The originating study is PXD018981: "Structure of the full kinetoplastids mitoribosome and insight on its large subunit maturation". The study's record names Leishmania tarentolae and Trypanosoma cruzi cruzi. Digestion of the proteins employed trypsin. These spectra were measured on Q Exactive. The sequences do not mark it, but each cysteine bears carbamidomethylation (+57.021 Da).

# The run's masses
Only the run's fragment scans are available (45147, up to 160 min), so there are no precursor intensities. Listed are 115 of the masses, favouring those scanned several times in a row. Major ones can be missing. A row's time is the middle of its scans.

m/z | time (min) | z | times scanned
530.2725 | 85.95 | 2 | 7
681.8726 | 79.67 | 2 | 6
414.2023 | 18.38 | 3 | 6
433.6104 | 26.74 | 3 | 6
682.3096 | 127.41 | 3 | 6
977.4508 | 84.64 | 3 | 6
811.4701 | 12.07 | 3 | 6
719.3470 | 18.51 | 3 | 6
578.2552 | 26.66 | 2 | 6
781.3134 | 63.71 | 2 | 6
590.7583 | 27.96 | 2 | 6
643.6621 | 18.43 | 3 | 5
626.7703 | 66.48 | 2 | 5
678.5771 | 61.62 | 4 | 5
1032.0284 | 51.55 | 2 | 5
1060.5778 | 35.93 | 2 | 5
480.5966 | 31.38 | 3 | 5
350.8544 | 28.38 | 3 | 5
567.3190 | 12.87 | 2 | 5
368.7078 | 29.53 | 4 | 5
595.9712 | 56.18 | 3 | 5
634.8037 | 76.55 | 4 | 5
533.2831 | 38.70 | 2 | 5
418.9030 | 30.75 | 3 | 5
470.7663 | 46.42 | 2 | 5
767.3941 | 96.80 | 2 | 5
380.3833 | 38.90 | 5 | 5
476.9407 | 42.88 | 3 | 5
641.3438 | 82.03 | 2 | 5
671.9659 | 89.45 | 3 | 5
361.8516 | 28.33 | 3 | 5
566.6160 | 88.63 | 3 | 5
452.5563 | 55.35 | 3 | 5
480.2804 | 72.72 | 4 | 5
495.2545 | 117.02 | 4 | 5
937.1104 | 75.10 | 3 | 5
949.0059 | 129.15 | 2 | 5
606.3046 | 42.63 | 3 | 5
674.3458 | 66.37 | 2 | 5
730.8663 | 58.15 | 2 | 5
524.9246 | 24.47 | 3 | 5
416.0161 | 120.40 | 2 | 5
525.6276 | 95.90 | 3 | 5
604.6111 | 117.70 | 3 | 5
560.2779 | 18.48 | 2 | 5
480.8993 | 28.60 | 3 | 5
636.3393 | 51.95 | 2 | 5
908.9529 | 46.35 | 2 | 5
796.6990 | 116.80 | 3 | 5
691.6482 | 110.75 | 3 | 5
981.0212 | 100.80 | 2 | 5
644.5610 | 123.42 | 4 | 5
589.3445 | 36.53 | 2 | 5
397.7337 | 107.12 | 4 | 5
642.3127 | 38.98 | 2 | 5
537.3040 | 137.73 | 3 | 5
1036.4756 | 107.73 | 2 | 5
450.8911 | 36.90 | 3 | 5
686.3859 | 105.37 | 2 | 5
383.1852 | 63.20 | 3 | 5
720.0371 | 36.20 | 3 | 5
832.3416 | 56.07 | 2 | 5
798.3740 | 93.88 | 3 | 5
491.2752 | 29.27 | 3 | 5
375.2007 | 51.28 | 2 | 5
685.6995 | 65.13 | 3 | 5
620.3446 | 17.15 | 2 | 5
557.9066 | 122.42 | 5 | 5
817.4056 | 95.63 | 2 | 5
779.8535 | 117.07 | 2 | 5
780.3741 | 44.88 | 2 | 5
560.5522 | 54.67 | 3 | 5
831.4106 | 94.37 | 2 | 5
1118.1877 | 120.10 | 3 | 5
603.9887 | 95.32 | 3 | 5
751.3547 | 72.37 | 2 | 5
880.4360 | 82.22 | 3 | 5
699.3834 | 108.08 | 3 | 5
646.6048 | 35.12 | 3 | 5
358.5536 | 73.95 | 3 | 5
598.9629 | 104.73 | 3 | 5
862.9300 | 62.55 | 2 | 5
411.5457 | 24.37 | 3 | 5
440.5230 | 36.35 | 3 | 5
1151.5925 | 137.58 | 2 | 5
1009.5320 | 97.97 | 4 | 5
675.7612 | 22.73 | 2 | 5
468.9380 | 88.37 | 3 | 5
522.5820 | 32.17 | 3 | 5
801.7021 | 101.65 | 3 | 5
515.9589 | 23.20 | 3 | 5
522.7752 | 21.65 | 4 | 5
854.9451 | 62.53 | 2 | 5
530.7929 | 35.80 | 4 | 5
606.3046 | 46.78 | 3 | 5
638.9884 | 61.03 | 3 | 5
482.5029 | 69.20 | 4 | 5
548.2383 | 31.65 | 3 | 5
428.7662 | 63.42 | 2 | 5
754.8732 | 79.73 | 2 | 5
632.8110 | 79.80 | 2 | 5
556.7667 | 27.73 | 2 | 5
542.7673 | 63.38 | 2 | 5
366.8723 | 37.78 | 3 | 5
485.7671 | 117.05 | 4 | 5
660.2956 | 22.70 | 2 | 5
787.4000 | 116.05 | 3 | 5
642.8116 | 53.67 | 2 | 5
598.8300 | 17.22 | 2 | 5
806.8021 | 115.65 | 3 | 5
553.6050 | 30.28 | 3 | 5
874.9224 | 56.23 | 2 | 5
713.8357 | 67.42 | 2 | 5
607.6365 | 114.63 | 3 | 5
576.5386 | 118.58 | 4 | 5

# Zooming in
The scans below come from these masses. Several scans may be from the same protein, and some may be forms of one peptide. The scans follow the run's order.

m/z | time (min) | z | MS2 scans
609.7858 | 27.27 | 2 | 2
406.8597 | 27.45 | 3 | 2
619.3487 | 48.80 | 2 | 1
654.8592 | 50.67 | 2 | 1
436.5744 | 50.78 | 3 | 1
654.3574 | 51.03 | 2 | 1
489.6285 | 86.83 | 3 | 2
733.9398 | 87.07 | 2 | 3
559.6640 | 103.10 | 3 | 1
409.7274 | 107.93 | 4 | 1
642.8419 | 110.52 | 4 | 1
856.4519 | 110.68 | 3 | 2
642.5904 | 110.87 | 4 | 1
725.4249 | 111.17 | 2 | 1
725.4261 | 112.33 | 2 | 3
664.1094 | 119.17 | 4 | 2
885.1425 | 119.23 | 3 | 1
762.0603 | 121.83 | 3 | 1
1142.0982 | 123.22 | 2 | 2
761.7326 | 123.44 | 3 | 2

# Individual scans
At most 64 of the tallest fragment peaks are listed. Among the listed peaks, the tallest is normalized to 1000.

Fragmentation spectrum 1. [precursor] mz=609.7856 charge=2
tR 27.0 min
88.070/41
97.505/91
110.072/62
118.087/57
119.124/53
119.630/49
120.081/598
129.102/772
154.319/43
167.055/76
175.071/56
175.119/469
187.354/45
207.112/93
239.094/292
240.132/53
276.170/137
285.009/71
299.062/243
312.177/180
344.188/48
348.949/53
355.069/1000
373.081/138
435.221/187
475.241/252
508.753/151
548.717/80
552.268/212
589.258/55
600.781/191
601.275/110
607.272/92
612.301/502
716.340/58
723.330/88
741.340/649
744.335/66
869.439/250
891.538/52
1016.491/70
Fragment ions: 175.119 = y1 +R, 312.177 = y2 +H, 475.241 = y3 +Y, 612.301 = y4 +H, 741.340 = y5 +E, 869.439 = y6 +K, 435.221 = y6^2, 1016.491 = y7 +F, 508.753 = y7^2, 552.268 = y8^2 +S, 607.272 = b5, 744.335 = b6 +H, 723.330 = y5-H2O, 589.258 = b5-H2O, 175.071 = a2, 600.781 = precursor-H2O^2, 601.275 = precursor-NH3^2, 276.170 = internal FK, 110.072 = imm H, 120.081 = imm F
Putative peptide: DSFKEHYHR
Posterior probability: 0.99
Protein: Uncharacterized protein (LtaPh_3307500, A0A640KQZ2, Leishmania tarentolae)

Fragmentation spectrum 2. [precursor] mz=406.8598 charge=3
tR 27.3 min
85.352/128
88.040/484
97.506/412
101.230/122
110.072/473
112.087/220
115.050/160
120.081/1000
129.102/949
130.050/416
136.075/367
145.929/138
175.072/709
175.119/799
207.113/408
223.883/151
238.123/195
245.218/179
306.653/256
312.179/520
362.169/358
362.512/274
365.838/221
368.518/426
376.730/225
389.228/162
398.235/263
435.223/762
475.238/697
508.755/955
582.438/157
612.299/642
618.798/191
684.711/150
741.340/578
Same neutral mass as scan 1, in a different charge state and at about the same time. Shared peaks include that scan's y1, y2, y3, y4, y5, y6^2 and y7^2.
Fragment ions: 175.119 = y1 +R, 312.179 = y2 +H, 475.238 = y3 +Y, 238.123 = y3^2, 612.299 = y4 +H, 306.653 = y4^2, 741.340 = y5 +E, 435.223 = y6^2 +K, 508.755 = y7^2 +F, 368.518 = y8^3 +S, 362.169 = y5-H2O^2, 88.040 = a1, 175.072 = a2, 110.072 = imm H, 112.087 = imm R-NH3, 120.081 = imm F, 136.075 = imm Y
Putative peptide: DSFKEHYHR
Posterior probability: 0.99
Protein: Uncharacterized protein (LtaPh_3307500, A0A640KQZ2, Leishmania tarentolae)

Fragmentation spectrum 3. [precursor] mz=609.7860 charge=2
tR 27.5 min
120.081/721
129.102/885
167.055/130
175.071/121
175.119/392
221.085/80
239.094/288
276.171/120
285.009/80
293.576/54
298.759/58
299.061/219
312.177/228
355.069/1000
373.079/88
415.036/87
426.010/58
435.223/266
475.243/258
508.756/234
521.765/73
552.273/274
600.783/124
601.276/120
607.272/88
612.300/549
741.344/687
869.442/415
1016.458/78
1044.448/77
The same neutral mass as scan 2, in a different charge state and at about the same time. The peaks in common include that scan's y1, y2, y3, y4, y5, y6^2 and y7^2.
Fragment ions: 175.119 = y1 +R, 312.177 = y2 +H, 475.243 = y3 +Y, 612.300 = y4 +H, 741.344 = y5 +E, 869.442 = y6 +K, 435.223 = y6^2, 508.756 = y7^2 +F, 552.273 = y8^2 +S, 607.272 = b5, 1044.448 = b8 +HYH, 175.071 = a2, 1016.458 = a8, 600.783 = precursor-H2O^2, 601.276 = precursor-NH3^2, 276.171 = internal FK, 120.081 = imm F
Putative peptide: DSFKEHYHR
Posterior probability: 0.99
Protein: Uncharacterized protein (LtaPh_3307500, A0A640KQZ2, Leishmania tarentolae)

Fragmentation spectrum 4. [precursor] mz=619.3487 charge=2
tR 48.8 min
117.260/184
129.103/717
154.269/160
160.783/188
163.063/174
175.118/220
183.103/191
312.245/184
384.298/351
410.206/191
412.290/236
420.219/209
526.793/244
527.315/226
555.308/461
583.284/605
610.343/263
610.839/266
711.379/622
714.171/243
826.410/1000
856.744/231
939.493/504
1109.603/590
Fragment ions: none
Putative peptide: unassigned

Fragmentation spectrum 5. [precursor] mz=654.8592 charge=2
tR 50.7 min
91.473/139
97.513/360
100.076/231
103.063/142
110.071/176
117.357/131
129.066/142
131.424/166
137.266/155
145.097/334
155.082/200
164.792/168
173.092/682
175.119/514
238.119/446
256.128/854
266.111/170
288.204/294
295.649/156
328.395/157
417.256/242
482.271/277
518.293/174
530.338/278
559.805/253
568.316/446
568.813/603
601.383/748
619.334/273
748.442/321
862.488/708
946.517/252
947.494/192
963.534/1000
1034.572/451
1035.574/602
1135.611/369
Fragment ions: 175.119 = y1 +R, 417.256 = y3 +NK, 530.338 = y4 +L, 601.383 = y5 +A, 748.442 = y6 +F, 862.488 = y7 +N, 963.534 = y8 +T, 482.271 = y8^2, 1034.572 = y9 +A, 1135.611 = y10 +T, 568.316 = y10^2, 173.092 = b2 +AT, 946.517 = y8-NH3, 559.805 = y10-NH3^2, 155.082 = b2-H2O, 256.128 = b3-H2O, 145.097 = a2, 568.813 = y10^2+i, 1035.574 = y9+i
Putative peptide: ATTATNFALNKR isolated at M+1
Posterior probability: 0.99
Protein: Uncharacterized protein (Tc00.1047053507093.100, Q4E1P6, Trypanosoma cruzi)

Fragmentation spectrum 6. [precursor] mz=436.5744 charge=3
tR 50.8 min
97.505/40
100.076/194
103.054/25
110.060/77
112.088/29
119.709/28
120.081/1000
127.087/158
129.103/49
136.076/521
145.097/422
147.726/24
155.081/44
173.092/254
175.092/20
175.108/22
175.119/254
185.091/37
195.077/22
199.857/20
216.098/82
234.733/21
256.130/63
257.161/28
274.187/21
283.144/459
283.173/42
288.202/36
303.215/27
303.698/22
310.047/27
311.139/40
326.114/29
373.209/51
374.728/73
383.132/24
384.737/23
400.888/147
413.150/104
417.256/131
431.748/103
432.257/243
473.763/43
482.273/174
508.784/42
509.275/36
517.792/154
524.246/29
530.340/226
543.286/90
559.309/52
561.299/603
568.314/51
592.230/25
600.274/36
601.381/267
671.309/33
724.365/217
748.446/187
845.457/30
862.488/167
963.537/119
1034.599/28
Fragment ions: 175.119 = y1 +R, 303.215 = y2 +K, 417.256 = y3 +N, 530.340 = y4 +L, 601.381 = y5 +A, 748.446 = y6 +F, 374.728 = y6^2, 862.488 = y7 +N, 431.748 = y7^2, 963.537 = y8 +T, 482.273 = y8^2, 517.792 = y9^2 +A, 568.314 = y10^2 +T, 173.092 = b2 +AT, 257.161 = y4-NH3^2, 845.457 = y7-NH3, 473.763 = y8-NH3^2, 508.784 = y9-H2O^2, 509.275 = y9-NH3^2, 559.309 = y10-H2O^2, 155.081 = b2-H2O, 256.130 = b3-H2O, 145.097 = a2, 216.098 = internal TN, 112.088 = imm R-NH3, 120.081 = imm F
Putative peptide: ATTATNFALNKR
Posterior probability: 0.99
Protein: Uncharacterized protein (Tc00.1047053507093.100, Q4E1P6, Trypanosoma cruzi)

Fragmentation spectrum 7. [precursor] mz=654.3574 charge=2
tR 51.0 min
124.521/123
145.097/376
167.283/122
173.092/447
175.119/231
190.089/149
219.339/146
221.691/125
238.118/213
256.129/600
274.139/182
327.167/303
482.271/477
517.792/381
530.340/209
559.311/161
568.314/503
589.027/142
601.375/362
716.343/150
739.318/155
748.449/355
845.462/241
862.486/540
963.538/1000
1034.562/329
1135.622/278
Same neutral mass as scan 6, in a different charge state and at about the same time. Recurring here: scan 6's y4, y5, y6, y7, y8, y8^2, y9^2 and y10^2.
Fragment ions: 175.119 = y1 +R, 530.340 = y4 +LNK, 601.375 = y5 +A, 748.449 = y6 +F, 862.486 = y7 +N, 963.538 = y8 +T, 482.271 = y8^2, 1034.562 = y9 +A, 517.792 = y9^2, 1135.622 = y10 +T, 568.314 = y10^2, 173.092 = b2 +AT, 274.139 = b3 +T, 845.462 = y7-NH3, 559.311 = y10-H2O^2, 256.129 = b3-H2O, 327.167 = b4-H2O, 145.097 = a2
Putative peptide: ATTATNFALNKR
Posterior probability: 0.99
Protein: Uncharacterized protein (Tc00.1047053507093.100, Q4E1P6, Trypanosoma cruzi)

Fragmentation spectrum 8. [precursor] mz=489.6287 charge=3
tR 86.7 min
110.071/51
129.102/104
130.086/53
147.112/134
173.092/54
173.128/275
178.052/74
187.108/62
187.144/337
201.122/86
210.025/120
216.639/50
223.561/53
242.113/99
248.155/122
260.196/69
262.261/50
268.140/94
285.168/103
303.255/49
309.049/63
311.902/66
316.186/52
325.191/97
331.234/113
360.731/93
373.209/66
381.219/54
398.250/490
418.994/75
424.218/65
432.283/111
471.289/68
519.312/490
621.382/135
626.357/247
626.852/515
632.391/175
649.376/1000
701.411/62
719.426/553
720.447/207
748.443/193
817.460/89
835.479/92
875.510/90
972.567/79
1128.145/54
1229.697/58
Fragment ions: 147.112 = y1 +K, 260.196 = y2 +L, 331.234 = y3 +A, 432.283 = y4 +T, 519.312 = y5 +S, 632.391 = y6 +L, 719.426 = y7 +S, 875.510 = y9 +GV, 972.567 = y10 +P, 285.168 = b2 +QR, 398.250 = b3 +L, 248.155 = b4^2 +P, 649.376 = b6 +PG, 325.191 = b6^2, 748.443 = b7 +V, 835.479 = b8 +S, 129.102 = y1-H2O, 130.086 = y1-NH3, 701.411 = y7-H2O, 268.140 = b2-NH3, 381.219 = b3-NH3, 316.186 = b6-H2O^2, 817.460 = b8-H2O, 621.382 = a6, 720.447 = a7, 173.092 = internal TA, 173.128 = internal SL-CO, 187.108 = internal VS, 201.122 = internal SL, 373.209 = internal LSTA
Putative peptide: QRLPPGVSLSTALK
Posterior probability: 0.98
Protein: Uncharacterized protein (C3747_28g79, A0A2V2X490, Trypanosoma cruzi)

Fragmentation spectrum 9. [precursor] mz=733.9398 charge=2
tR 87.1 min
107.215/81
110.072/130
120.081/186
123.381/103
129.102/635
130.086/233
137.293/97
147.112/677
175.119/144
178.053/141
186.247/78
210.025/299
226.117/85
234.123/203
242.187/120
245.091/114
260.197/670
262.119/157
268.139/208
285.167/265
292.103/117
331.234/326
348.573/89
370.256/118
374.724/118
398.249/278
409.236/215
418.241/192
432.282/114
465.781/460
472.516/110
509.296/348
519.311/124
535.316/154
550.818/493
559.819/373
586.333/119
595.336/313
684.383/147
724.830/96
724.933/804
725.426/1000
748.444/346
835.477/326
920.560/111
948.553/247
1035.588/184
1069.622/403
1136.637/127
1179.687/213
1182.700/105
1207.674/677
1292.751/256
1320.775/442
The same neutral mass as scan 8, in a different charge state and at about the same time. Shared peaks include that scan's b3, b7, b8, y1, y2, y3, y4 and y5.
Fragment ions: 147.112 = y1 +K, 260.197 = y2 +L, 331.234 = y3 +A, 432.282 = y4 +T, 519.311 = y5 +S, 1069.622 = y11, 535.316 = y11^2, 1182.700 = y12 +L, 285.167 = b2 +QR, 398.249 = b3 +L, 748.444 = b7, 374.724 = b7^2, 835.477 = b8 +S, 418.241 = b8^2, 948.553 = b9 +L, 1035.588 = b10 +S, 1136.637 = b11 +T, 1207.674 = b12 +A, 1320.775 = b13 +L, 129.102 = y1-H2O, 130.086 = y1-NH3, 242.187 = y2-H2O, 268.139 = b2-NH3, 409.236 = b8-H2O^2, 465.781 = b9-H2O^2, 509.296 = b10-H2O^2, 559.819 = b11-H2O^2, 595.336 = b12-H2O^2, 370.256 = a3, 920.560 = a9, 1179.687 = a12, 724.933 = precursor-H2O^2, 725.426 = precursor-NH3^2
Putative peptide: QRLPPGVSLSTALK
Posterior probability: 0.98
Protein: Uncharacterized protein (C3747_28g79, A0A2V2X490, Trypanosoma cruzi)

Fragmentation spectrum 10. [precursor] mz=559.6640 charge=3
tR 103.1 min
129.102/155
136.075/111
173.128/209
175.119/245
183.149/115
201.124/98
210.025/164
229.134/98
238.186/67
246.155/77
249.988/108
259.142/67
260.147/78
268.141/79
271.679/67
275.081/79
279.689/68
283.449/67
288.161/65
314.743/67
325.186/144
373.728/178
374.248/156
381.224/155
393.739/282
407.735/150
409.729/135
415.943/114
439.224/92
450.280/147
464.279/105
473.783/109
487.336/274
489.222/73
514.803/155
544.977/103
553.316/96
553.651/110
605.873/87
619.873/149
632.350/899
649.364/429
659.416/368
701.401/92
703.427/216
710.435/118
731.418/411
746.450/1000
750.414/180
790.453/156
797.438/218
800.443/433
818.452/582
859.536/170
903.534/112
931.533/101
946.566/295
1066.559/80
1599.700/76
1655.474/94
Fragment ions: 175.119 = y1 +R, 246.155 = y2 +A, 374.248 = y3 +K, 487.336 = y4 +L, 279.689 = y5^2 +A, 659.416 = y6 +T, 746.450 = y7 +S, 373.728 = y7^2, 859.536 = y8 +L, 946.566 = y9 +S, 473.783 = y9^2, 268.141 = b2 +[-17.0265]-QR, 381.224 = b3 +L, 632.350 = b6 +PPG, 731.418 = b7 +V, 818.452 = b8 +S, 409.729 = b8^2, 931.533 = b9 +L, 514.803 = y10-NH3^2, 800.443 = b8-H2O, 703.427 = a7, 790.453 = a8, 903.534 = a9, 173.128 = internal SL-CO, 201.124 = internal SL
Putative peptide: [-17.0265]-QRLPPGVSLSTALKAR
Posterior probability: 0.99
Protein: Uncharacterized protein (C3747_28g79, A0A2V2X490, Trypanosoma cruzi)

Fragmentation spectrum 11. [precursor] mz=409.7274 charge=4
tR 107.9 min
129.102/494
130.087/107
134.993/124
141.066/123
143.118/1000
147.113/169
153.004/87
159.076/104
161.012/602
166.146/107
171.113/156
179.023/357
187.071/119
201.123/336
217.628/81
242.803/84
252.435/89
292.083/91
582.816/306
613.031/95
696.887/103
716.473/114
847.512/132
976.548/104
Fragment ions: none
Putative peptide: unidentified

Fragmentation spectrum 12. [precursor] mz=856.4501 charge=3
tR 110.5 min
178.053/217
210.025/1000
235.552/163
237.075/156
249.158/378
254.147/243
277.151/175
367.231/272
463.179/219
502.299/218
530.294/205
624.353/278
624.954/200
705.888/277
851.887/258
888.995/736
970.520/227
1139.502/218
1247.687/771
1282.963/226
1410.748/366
Fragment ions: 1247.687 = y10, 624.353 = y10^2, 1410.748 = y11 +Y, 705.888 = y11^2, 888.995 = y15^2, 970.520 = y16^2 +Y, 277.151 = b2 +LY, 249.158 = a2, 254.147 = internal PGV, 367.231 = internal PGVL, 530.294 = internal PGVLY
Putative peptide: LYTSYYPGVLYPNQLVQHKQR
Posterior probability: 0.90
Protein: Uncharacterized protein (C3747_28g79, A0A2V2X490, Trypanosoma cruzi)

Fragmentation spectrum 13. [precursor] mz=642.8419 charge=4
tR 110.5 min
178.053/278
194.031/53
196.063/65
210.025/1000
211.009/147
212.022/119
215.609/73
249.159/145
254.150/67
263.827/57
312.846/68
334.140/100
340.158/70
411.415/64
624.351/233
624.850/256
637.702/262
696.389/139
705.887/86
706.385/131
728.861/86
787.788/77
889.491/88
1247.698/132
Fragment ions: 696.389 = y5, 1247.698 = y10, 624.351 = y10^2, 705.887 = y11^2 +Y, 249.159 = a2, 624.850 = y10^2+i, 706.385 = y11^2+i
Putative peptide: LYTSYYPGVLYPNQLVQHKQR isolated at M+1
Posterior probability: 0.60
Protein: Uncharacterized protein (C3747_28g79, A0A2V2X490, Trypanosoma cruzi), if the peptide is right

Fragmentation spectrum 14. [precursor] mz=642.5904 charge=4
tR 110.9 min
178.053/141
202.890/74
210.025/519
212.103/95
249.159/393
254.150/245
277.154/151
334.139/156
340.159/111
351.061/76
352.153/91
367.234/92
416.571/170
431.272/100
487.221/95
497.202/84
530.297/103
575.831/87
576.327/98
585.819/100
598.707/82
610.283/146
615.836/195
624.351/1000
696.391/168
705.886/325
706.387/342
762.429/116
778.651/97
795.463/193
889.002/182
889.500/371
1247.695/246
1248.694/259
Same neutral mass as scan 12, in a different charge state and at about the same time. The peaks in common include scan 12's b2, y10, y10^2, y11^2 and y15^2.
Fragment ions: 431.272 = y3 +KQR, 696.391 = y5 +QH, 795.463 = y6 +V, 575.831 = y9^2 +NQL, 1247.695 = y10 +P, 624.351 = y10^2, 416.571 = y10^3, 705.886 = y11^2 +Y, 762.429 = y12^2 +L, 889.002 = y15^2 +PGV, 277.154 = b2 +LY, 615.836 = y10-NH3^2, 610.283 = b5-H2O, 249.159 = a2, 212.103 = internal PN, 254.150 = internal PGV, 334.139 = internal YTS-H2O, 340.159 = internal PNQ, 352.153 = internal YTS, 367.234 = internal PGVL, 530.297 = internal PGVLY, 576.327 = y9^2+i, 706.387 = y11^2+i, 889.500 = y15^2+i, 1248.694 = y10+i
Putative peptide: LYTSYYPGVLYPNQLVQHKQR
Posterior probability: 0.90
Protein: Uncharacterized protein (C3747_28g79, A0A2V2X490, Trypanosoma cruzi)

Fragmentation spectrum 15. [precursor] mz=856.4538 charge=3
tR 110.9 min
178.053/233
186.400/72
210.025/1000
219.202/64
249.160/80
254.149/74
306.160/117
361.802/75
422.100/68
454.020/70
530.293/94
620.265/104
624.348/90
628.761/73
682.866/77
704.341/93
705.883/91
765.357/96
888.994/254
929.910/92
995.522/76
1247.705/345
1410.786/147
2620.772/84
Same neutral mass as scan 14, at another charge and at about the same time. Recurring here: that scan's y10, y10^2, y11^2 and y15^2.
Fragment ions: 1247.705 = y10, 624.348 = y10^2, 1410.786 = y11 +Y, 705.883 = y11^2, 888.994 = y15^2, 249.160 = a2, 254.149 = internal PGV, 530.293 = internal PGVLY
Putative peptide: LYTSYYPGVLYPNQLVQHKQR
Posterior probability: 0.60
Protein: Uncharacterized protein (C3747_28g79, A0A2V2X490, Trypanosoma cruzi), if the peptide is right

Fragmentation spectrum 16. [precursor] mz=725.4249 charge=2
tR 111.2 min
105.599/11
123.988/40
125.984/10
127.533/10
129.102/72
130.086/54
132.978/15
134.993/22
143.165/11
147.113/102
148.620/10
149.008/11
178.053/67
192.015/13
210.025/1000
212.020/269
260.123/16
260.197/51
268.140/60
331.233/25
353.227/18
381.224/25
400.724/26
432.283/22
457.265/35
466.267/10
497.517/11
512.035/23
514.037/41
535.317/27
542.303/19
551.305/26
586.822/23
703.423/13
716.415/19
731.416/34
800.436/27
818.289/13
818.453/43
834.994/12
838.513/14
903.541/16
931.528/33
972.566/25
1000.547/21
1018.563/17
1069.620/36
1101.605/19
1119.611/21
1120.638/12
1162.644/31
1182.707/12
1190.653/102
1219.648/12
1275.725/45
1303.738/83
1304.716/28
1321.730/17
Relative to scan 8, the neutral mass is about 17.03 Da lighter. The peaks in common include that scan's y1, y2, y3, y4 and y10. Shifted by that mass: that scan's b2 to 268.140, b3 to 381.224, b7 to 731.416, b8 to 818.453.
Fragment ions: 147.113 = y1 +K, 260.197 = y2 +L, 331.233 = y3 +A, 432.283 = y4 +T, 972.566 = y10, 1069.620 = y11 +P, 535.317 = y11^2, 1182.707 = y12 +L, 268.140 = b2 +[-17.0265]-QR, 381.224 = b3 +L, 731.416 = b7, 818.453 = b8 +S, 931.528 = b9 +L, 466.267 = b9^2, 1018.563 = b10 +S, 1119.611 = b11 +T, 1190.653 = b12 +A, 1303.738 = b13 +L, 129.102 = y1-H2O, 130.086 = y1-NH3, 800.436 = b8-H2O, 400.724 = b8-H2O^2, 457.265 = b9-H2O^2, 1000.547 = b10-H2O, 1101.605 = b11-H2O, 551.305 = b11-H2O^2, 586.822 = b12-H2O^2, 353.227 = a3, 703.423 = a7, 903.541 = a9, 716.415 = precursor-H2O^2, 260.123 = internal STA
Putative peptide: [-17.0265]-QRLPPGVSLSTALK
Posterior probability: 0.99
Protein: Uncharacterized protein (C3747_28g79, A0A2V2X490, Trypanosoma cruzi)

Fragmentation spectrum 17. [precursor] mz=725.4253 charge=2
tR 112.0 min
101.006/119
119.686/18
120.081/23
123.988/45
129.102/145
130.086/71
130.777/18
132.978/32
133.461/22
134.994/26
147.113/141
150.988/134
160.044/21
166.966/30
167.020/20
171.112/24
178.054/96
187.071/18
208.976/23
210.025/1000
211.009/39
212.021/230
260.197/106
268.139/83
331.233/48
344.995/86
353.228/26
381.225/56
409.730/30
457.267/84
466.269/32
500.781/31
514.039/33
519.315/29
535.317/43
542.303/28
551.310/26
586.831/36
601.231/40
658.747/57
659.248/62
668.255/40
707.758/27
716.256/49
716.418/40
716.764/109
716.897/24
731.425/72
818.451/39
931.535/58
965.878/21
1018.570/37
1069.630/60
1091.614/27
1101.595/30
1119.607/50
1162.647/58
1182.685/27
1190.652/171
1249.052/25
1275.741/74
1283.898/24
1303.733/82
The same precursor as scan 16. Shared peaks include that scan's b11, b12, b13, y1, y2, y3, y11 and y11^2.
Fragment ions: 147.113 = y1 +K, 260.197 = y2 +L, 331.233 = y3 +A, 519.315 = y5 +ST, 1069.630 = y11, 535.317 = y11^2, 268.139 = b2 +[-17.0265]-QR, 381.225 = b3 +L, 731.425 = b7, 818.451 = b8 +S, 409.730 = b8^2, 931.535 = b9 +L, 466.269 = b9^2, 1018.570 = b10 +S, 1119.607 = b11 +T, 1190.652 = b12 +A, 1303.733 = b13 +L, 129.102 = y1-H2O, 130.086 = y1-NH3, 457.267 = b9-H2O^2, 500.781 = b10-H2O^2, 1101.595 = b11-H2O, 551.310 = b11-H2O^2, 586.831 = b12-H2O^2, 353.228 = a3, 1091.614 = a11, 1275.741 = a13, 716.418 = precursor-H2O^2
Putative peptide: [-17.0265]-QRLPPGVSLSTALK
Posterior probability: 0.99
Protein: Uncharacterized protein (C3747_28g79, A0A2V2X490, Trypanosoma cruzi)

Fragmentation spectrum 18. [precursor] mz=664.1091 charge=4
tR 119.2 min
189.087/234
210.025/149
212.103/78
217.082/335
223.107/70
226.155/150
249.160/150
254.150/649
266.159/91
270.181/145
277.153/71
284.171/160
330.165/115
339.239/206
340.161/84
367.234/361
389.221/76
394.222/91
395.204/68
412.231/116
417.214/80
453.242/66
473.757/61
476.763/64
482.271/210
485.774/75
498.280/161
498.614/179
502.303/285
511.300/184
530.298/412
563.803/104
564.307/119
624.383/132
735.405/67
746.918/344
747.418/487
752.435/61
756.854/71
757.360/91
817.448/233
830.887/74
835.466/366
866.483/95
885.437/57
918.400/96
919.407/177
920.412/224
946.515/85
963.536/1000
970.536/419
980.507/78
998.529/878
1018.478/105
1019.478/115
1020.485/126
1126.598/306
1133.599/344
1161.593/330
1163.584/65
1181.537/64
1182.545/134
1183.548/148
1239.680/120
Fragment ions: 284.171 = y2 +HK, 412.231 = y3 +Q, 511.300 = y4 +V, 624.383 = y5 +L, 752.435 = y6 +Q, 866.483 = y7 +N, 963.536 = y8 +P, 482.271 = y8^2, 1126.598 = y9 +Y, 563.803 = y9^2, 1239.680 = y10 +L, 746.918 = y13^2 +PGV, 498.280 = y13^3, 835.466 = b7, 998.529 = b8 +Y, 1161.593 = b9 +Y, 266.159 = y2-H2O, 394.222 = y3-H2O, 395.204 = y3-NH3, 946.515 = y8-NH3, 473.757 = y8-NH3^2, 970.536 = a8, 1133.599 = a9, 189.087 = internal TS, 212.103 = internal PN, 249.160 = internal LY-CO, 254.150 = internal PGV, 270.181 = internal GVL, 277.153 = internal LY, 340.161 = internal PNQ, 367.234 = internal PGVL, 417.214 = internal YPGV, 453.242 = internal PNQL, 530.298 = internal PGVLY, 498.614 = y13^3+i, 564.307 = y9^2+i, 747.418 = y13^2+i
Putative peptide: ITRLYTSYYPGVLYPNQLVQHK
Posterior probability: 0.99
Protein: Uncharacterized protein (C3747_28g79, A0A2V2X490, Trypanosoma cruzi)

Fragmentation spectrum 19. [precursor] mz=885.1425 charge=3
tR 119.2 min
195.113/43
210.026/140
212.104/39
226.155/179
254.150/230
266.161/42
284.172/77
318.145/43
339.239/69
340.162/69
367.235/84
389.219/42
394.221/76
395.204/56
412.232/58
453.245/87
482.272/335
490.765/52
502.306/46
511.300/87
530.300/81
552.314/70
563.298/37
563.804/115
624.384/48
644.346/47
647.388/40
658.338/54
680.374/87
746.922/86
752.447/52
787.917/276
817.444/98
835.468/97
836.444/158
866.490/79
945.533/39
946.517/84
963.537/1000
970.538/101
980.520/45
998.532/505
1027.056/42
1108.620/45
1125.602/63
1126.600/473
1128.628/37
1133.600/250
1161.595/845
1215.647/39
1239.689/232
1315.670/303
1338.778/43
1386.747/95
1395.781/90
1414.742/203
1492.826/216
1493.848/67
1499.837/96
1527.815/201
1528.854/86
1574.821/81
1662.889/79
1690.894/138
The same neutral mass as scan 18, at another charge and at about the same time. Shared peaks include scan 18's y6, y7, y8, y8^2, y9, y9^2, y10 and y13^2.
Fragment ions: 284.172 = y2 +HK, 412.232 = y3 +Q, 511.300 = y4 +V, 624.384 = y5 +L, 752.447 = y6 +Q, 866.490 = y7 +N, 963.537 = y8 +P, 482.272 = y8^2, 1126.600 = y9 +Y, 563.804 = y9^2, 1239.689 = y10 +L, 1395.781 = y12 +GV, 1492.826 = y13 +P, 746.922 = y13^2, 647.388 = b5, 835.468 = b7 +TS, 998.532 = b8 +Y, 1161.595 = b9 +Y, 1315.670 = b11 +PG, 658.338 = b11^2, 1414.742 = b12 +V, 1527.815 = b13 +L, 1690.894 = b14 +Y, 266.161 = y2-H2O, 394.221 = y3-H2O, 395.204 = y3-NH3, 946.517 = y8-NH3, 980.520 = b8-H2O, 490.765 = b8-H2O^2, 970.538 = a8, 1133.600 = a9, 1386.747 = a12, 1499.837 = a13, 1662.889 = a14, 212.104 = internal PN, 254.150 = internal PGV, 318.145 = internal YPG, 340.162 = internal PNQ, 367.235 = internal PGVL, 453.245 = internal PNQL, 530.300 = internal PGVLY, 552.314 = internal PNQLV, 680.374 = internal PNQLVQ
Putative peptide: ITRLYTSYYPGVLYPNQLVQHK
Posterior probability: 0.99
Protein: Uncharacterized protein (C3747_28g79, A0A2V2X490, Trypanosoma cruzi)

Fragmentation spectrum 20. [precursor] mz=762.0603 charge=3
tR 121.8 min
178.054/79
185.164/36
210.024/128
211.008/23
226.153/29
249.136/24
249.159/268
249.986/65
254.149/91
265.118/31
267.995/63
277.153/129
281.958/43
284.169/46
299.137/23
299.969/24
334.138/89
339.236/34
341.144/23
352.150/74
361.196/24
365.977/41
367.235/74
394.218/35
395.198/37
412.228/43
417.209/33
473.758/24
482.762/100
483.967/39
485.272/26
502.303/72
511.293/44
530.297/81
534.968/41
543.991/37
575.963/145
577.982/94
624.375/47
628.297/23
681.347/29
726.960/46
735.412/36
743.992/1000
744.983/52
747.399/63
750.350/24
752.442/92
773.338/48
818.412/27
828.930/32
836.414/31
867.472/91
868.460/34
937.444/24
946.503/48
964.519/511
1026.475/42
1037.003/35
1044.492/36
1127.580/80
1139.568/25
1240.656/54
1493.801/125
Compared with scan 12, the neutral mass is about 283.17 Da lighter. Recurring here: that scan's b2. Shifted by that mass, divided by the ion's charge: that scan's y10 to 964.519 (y8 here), y10^2 to 482.762 (y8^2 here), y11 to 1127.580 (y9 here), y15^2 to 747.399 (y13^2 here), y16^2 to 828.930 (y14^2 here).
Fragment ions: 284.169 = y2 +HK, 412.228 = y3 +Q, 511.293 = y4 +V, 624.375 = y5 +L, 752.442 = y6 +Q, 867.472 = y7 +N[+0.9840], 964.519 = y8 +P, 482.762 = y8^2, 1127.580 = y9 +Y, 1240.656 = y10 +L, 1493.801 = y13 +PGV, 747.399 = y13^2, 828.930 = y14^2 +Y, 277.153 = b2 +LY, 628.297 = b5 +TSY, 1044.492 = b9, 394.218 = y3-H2O, 395.198 = y3-NH3, 735.412 = y6-NH3, 773.338 = b6-H2O, 1026.475 = b9-H2O, 1139.568 = b10-H2O, 249.159 = a2, 254.149 = internal PGV, 334.138 = internal YTS-H2O, 341.144 = internal PN[+0.9840]Q, 352.150 = internal YTS, 367.235 = internal PGVL, 417.209 = internal YPGV, 530.297 = internal PGVLY, 681.347 = internal PN[+0.9840]QLVQ
Putative peptide: LYTSYYPGVLYPN[+0.9840]QLVQHK
Posterior probability: 0.98
Protein: Uncharacterized protein (C3747_28g79, A0A2V2X490, Trypanosoma cruzi)

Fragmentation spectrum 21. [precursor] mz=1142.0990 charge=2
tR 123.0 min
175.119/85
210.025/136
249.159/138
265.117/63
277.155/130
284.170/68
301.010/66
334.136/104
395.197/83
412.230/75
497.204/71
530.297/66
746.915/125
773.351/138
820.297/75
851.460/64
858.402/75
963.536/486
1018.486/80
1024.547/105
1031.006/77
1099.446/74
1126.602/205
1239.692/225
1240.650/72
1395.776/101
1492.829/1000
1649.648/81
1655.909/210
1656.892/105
Relative to scan 20, the neutral mass is about 0.98 Da lighter. Recurring here: scan 20's b2, y2 and y3. Moved by the same mass, divided by the ion's charge: that scan's y8 to 963.536, y9 to 1126.602, y10 to 1239.692, y13 to 1492.829, y13^2 to 746.915.
Fragment ions: 284.170 = y2 +HK, 412.230 = y3 +Q, 963.536 = y8, 1126.602 = y9 +Y, 1239.692 = y10 +L, 1395.776 = y12 +GV, 1492.829 = y13 +P, 746.915 = y13^2, 1655.909 = y14 +Y, 277.155 = b2 +LY, 773.351 = b6-H2O, 249.159 = a2, 265.117 = internal YT, 530.297 = internal PGVLY
Putative peptide: LYTSYYPGVLYPNQLVQHK
Posterior probability: 0.99
Protein: Uncharacterized protein (C3747_28g79, A0A2V2X490, Trypanosoma cruzi)

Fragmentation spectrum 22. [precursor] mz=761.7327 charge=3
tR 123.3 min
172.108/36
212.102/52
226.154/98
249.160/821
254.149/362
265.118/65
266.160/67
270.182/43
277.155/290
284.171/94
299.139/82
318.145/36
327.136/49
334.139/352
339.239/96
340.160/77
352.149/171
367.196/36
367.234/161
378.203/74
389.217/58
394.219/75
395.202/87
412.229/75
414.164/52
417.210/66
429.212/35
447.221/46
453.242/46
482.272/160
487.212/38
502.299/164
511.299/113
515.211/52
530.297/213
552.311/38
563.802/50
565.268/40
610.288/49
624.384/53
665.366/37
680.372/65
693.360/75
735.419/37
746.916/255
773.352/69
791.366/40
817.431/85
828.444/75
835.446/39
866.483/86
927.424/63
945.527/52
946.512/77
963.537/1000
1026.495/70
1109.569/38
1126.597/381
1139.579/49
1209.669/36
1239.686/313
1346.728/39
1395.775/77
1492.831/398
Same neutral mass as scan 21, at another charge and at about the same time. Shared peaks include scan 21's y2, y3, y8, y9, y10, y12, y13 and y13^2.
Fragment ions: 284.171 = y2 +HK, 412.229 = y3 +Q, 511.299 = y4 +V, 624.384 = y5 +L, 866.483 = y7 +NQ, 963.537 = y8 +P, 482.272 = y8^2, 1126.597 = y9 +Y, 563.802 = y9^2, 1239.686 = y10 +L, 1395.775 = y12 +GV, 1492.831 = y13 +P, 746.916 = y13^2, 828.444 = y14^2 +Y, 277.155 = b2 +LY, 378.203 = b3 +T, 791.366 = b6 +SYY, 266.160 = y2-H2O, 394.219 = y3-H2O, 395.202 = y3-NH3, 735.419 = y6-NH3, 946.512 = y8-NH3, 1109.569 = y9-NH3, 447.221 = b4-H2O, 610.288 = b5-H2O, 773.352 = b6-H2O, 927.424 = b8-H2O, 1026.495 = b9-H2O, 1139.579 = b10-H2O, 249.160 = a2, 212.102 = internal PN, 254.149 = internal PGV, 265.118 = internal YT, 270.182 = internal GVL, 299.139 = internal YY-CO, 318.145 = internal YPG, 327.136 = internal YY, 334.139 = internal YTS-H2O, 340.160 = internal PNQ, 352.149 = internal YTS, 367.234 = internal PGVL, 414.164 = internal SYY, 417.210 = internal YPGV, 515.211 = internal YTSY, 530.297 = internal PGVLY, 552.311 = internal PNQLV, 680.372 = internal PNQLVQ
Putative peptide: LYTSYYPGVLYPNQLVQHK
Posterior probability: 0.99
Protein: Uncharacterized protein (C3747_28g79, A0A2V2X490, Trypanosoma cruzi)

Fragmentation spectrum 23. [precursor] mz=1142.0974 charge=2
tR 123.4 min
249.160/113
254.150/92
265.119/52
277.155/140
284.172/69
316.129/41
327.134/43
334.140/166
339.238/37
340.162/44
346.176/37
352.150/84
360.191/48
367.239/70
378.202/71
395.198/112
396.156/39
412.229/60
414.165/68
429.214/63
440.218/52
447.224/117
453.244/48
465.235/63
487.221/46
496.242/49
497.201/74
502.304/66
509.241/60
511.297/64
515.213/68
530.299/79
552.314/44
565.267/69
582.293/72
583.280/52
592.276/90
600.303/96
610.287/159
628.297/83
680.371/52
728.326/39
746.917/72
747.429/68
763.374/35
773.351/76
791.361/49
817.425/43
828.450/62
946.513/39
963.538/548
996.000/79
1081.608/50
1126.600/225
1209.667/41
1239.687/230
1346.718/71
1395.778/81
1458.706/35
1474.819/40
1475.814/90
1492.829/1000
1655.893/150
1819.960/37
The same precursor as scan 21 and at about the same time. Recurring here: scan 21's y3, y8, y9, y10, y12, y13, y13^2 and y14.
Fragment ions: 284.172 = y2 +HK, 412.229 = y3 +Q, 511.297 = y4 +V, 963.538 = y8, 1126.600 = y9 +Y, 1239.687 = y10 +L, 1395.778 = y12 +GV, 1492.829 = y13 +P, 746.917 = y13^2, 1655.893 = y14 +Y, 828.450 = y14^2, 277.155 = b2 +LY, 378.202 = b3 +T, 465.235 = b4 +S, 628.297 = b5 +Y, 791.361 = b6 +Y, 946.513 = y8-NH3, 360.191 = b3-H2O, 447.224 = b4-H2O, 610.287 = b5-H2O, 773.351 = b6-H2O, 249.160 = a2, 600.303 = a5, 254.150 = internal PGV, 265.119 = internal YT, 327.134 = internal YY, 334.140 = internal YTS-H2O, 340.162 = internal PNQ, 352.150 = internal YTS, 396.156 = internal SYY-H2O, 414.165 = internal SYY, 453.244 = internal PNQL, 515.213 = internal YTSY, 530.299 = internal PGVLY, 552.314 = internal PNQLV, 680.371 = internal PNQLVQ
Putative peptide: LYTSYYPGVLYPNQLVQHK
Posterior probability: 0.99
Protein: Uncharacterized protein (C3747_28g79, A0A2V2X490, Trypanosoma cruzi)

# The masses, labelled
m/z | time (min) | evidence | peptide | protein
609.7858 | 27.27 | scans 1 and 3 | DSFKEHYHR | Uncharacterized protein (A0A640KQZ2)
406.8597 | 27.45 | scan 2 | DSFKEHYHR | Uncharacterized protein (A0A640KQZ2)
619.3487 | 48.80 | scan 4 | unassigned | -
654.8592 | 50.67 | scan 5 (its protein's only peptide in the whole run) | ATTATNFALNKR isolated at M+1 | Uncharacterized protein (Q4E1P6) (rests on one peptide)
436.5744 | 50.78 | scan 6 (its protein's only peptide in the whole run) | ATTATNFALNKR | Uncharacterized protein (Q4E1P6) (rests on one peptide)
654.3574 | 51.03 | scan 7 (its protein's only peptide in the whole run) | ATTATNFALNKR | Uncharacterized protein (Q4E1P6) (rests on one peptide)
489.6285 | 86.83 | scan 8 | QRLPPGVSLSTALK | Uncharacterized protein (A0A2V2X490)
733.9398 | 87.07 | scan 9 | QRLPPGVSLSTALK | Uncharacterized protein (A0A2V2X490)
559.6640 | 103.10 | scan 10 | [-17.0265]-QRLPPGVSLSTALKAR | Uncharacterized protein (A0A2V2X490)
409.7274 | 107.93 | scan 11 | unassigned | -
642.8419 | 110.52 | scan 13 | LYTSYYPGVLYPNQLVQHKQR isolated at M+1 (uncertain) | Uncharacterized protein (A0A2V2X490), if the peptide is right
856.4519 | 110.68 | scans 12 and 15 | LYTSYYPGVLYPNQLVQHKQR | Uncharacterized protein (A0A2V2X490)
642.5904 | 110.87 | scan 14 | LYTSYYPGVLYPNQLVQHKQR | Uncharacterized protein (A0A2V2X490)
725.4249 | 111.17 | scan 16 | [-17.0265]-QRLPPGVSLSTALK | Uncharacterized protein (A0A2V2X490)
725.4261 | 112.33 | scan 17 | [-17.0265]-QRLPPGVSLSTALK | Uncharacterized protein (A0A2V2X490)
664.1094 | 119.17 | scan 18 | ITRLYTSYYPGVLYPNQLVQHK | Uncharacterized protein (A0A2V2X490)
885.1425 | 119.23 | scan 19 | ITRLYTSYYPGVLYPNQLVQHK | Uncharacterized protein (A0A2V2X490)
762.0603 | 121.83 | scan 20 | LYTSYYPGVLYPN[+0.9840]QLVQHK | Uncharacterized protein (A0A2V2X490)
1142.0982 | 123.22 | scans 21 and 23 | LYTSYYPGVLYPNQLVQHK | Uncharacterized protein (A0A2V2X490)
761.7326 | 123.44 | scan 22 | LYTSYYPGVLYPNQLVQHK | Uncharacterized protein (A0A2V2X490)

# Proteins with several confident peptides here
- Scans 8, 9, 10, 12, 14, 16, 17, 18, 19, 20, 21, 22 and 23: 5 peptides of Uncharacterized protein (C3747_28g79, A0A2V2X490, Trypanosoma cruzi). These scans cover residues 27-64 of its 423 residues. Scans 13 and 15 may belong here too.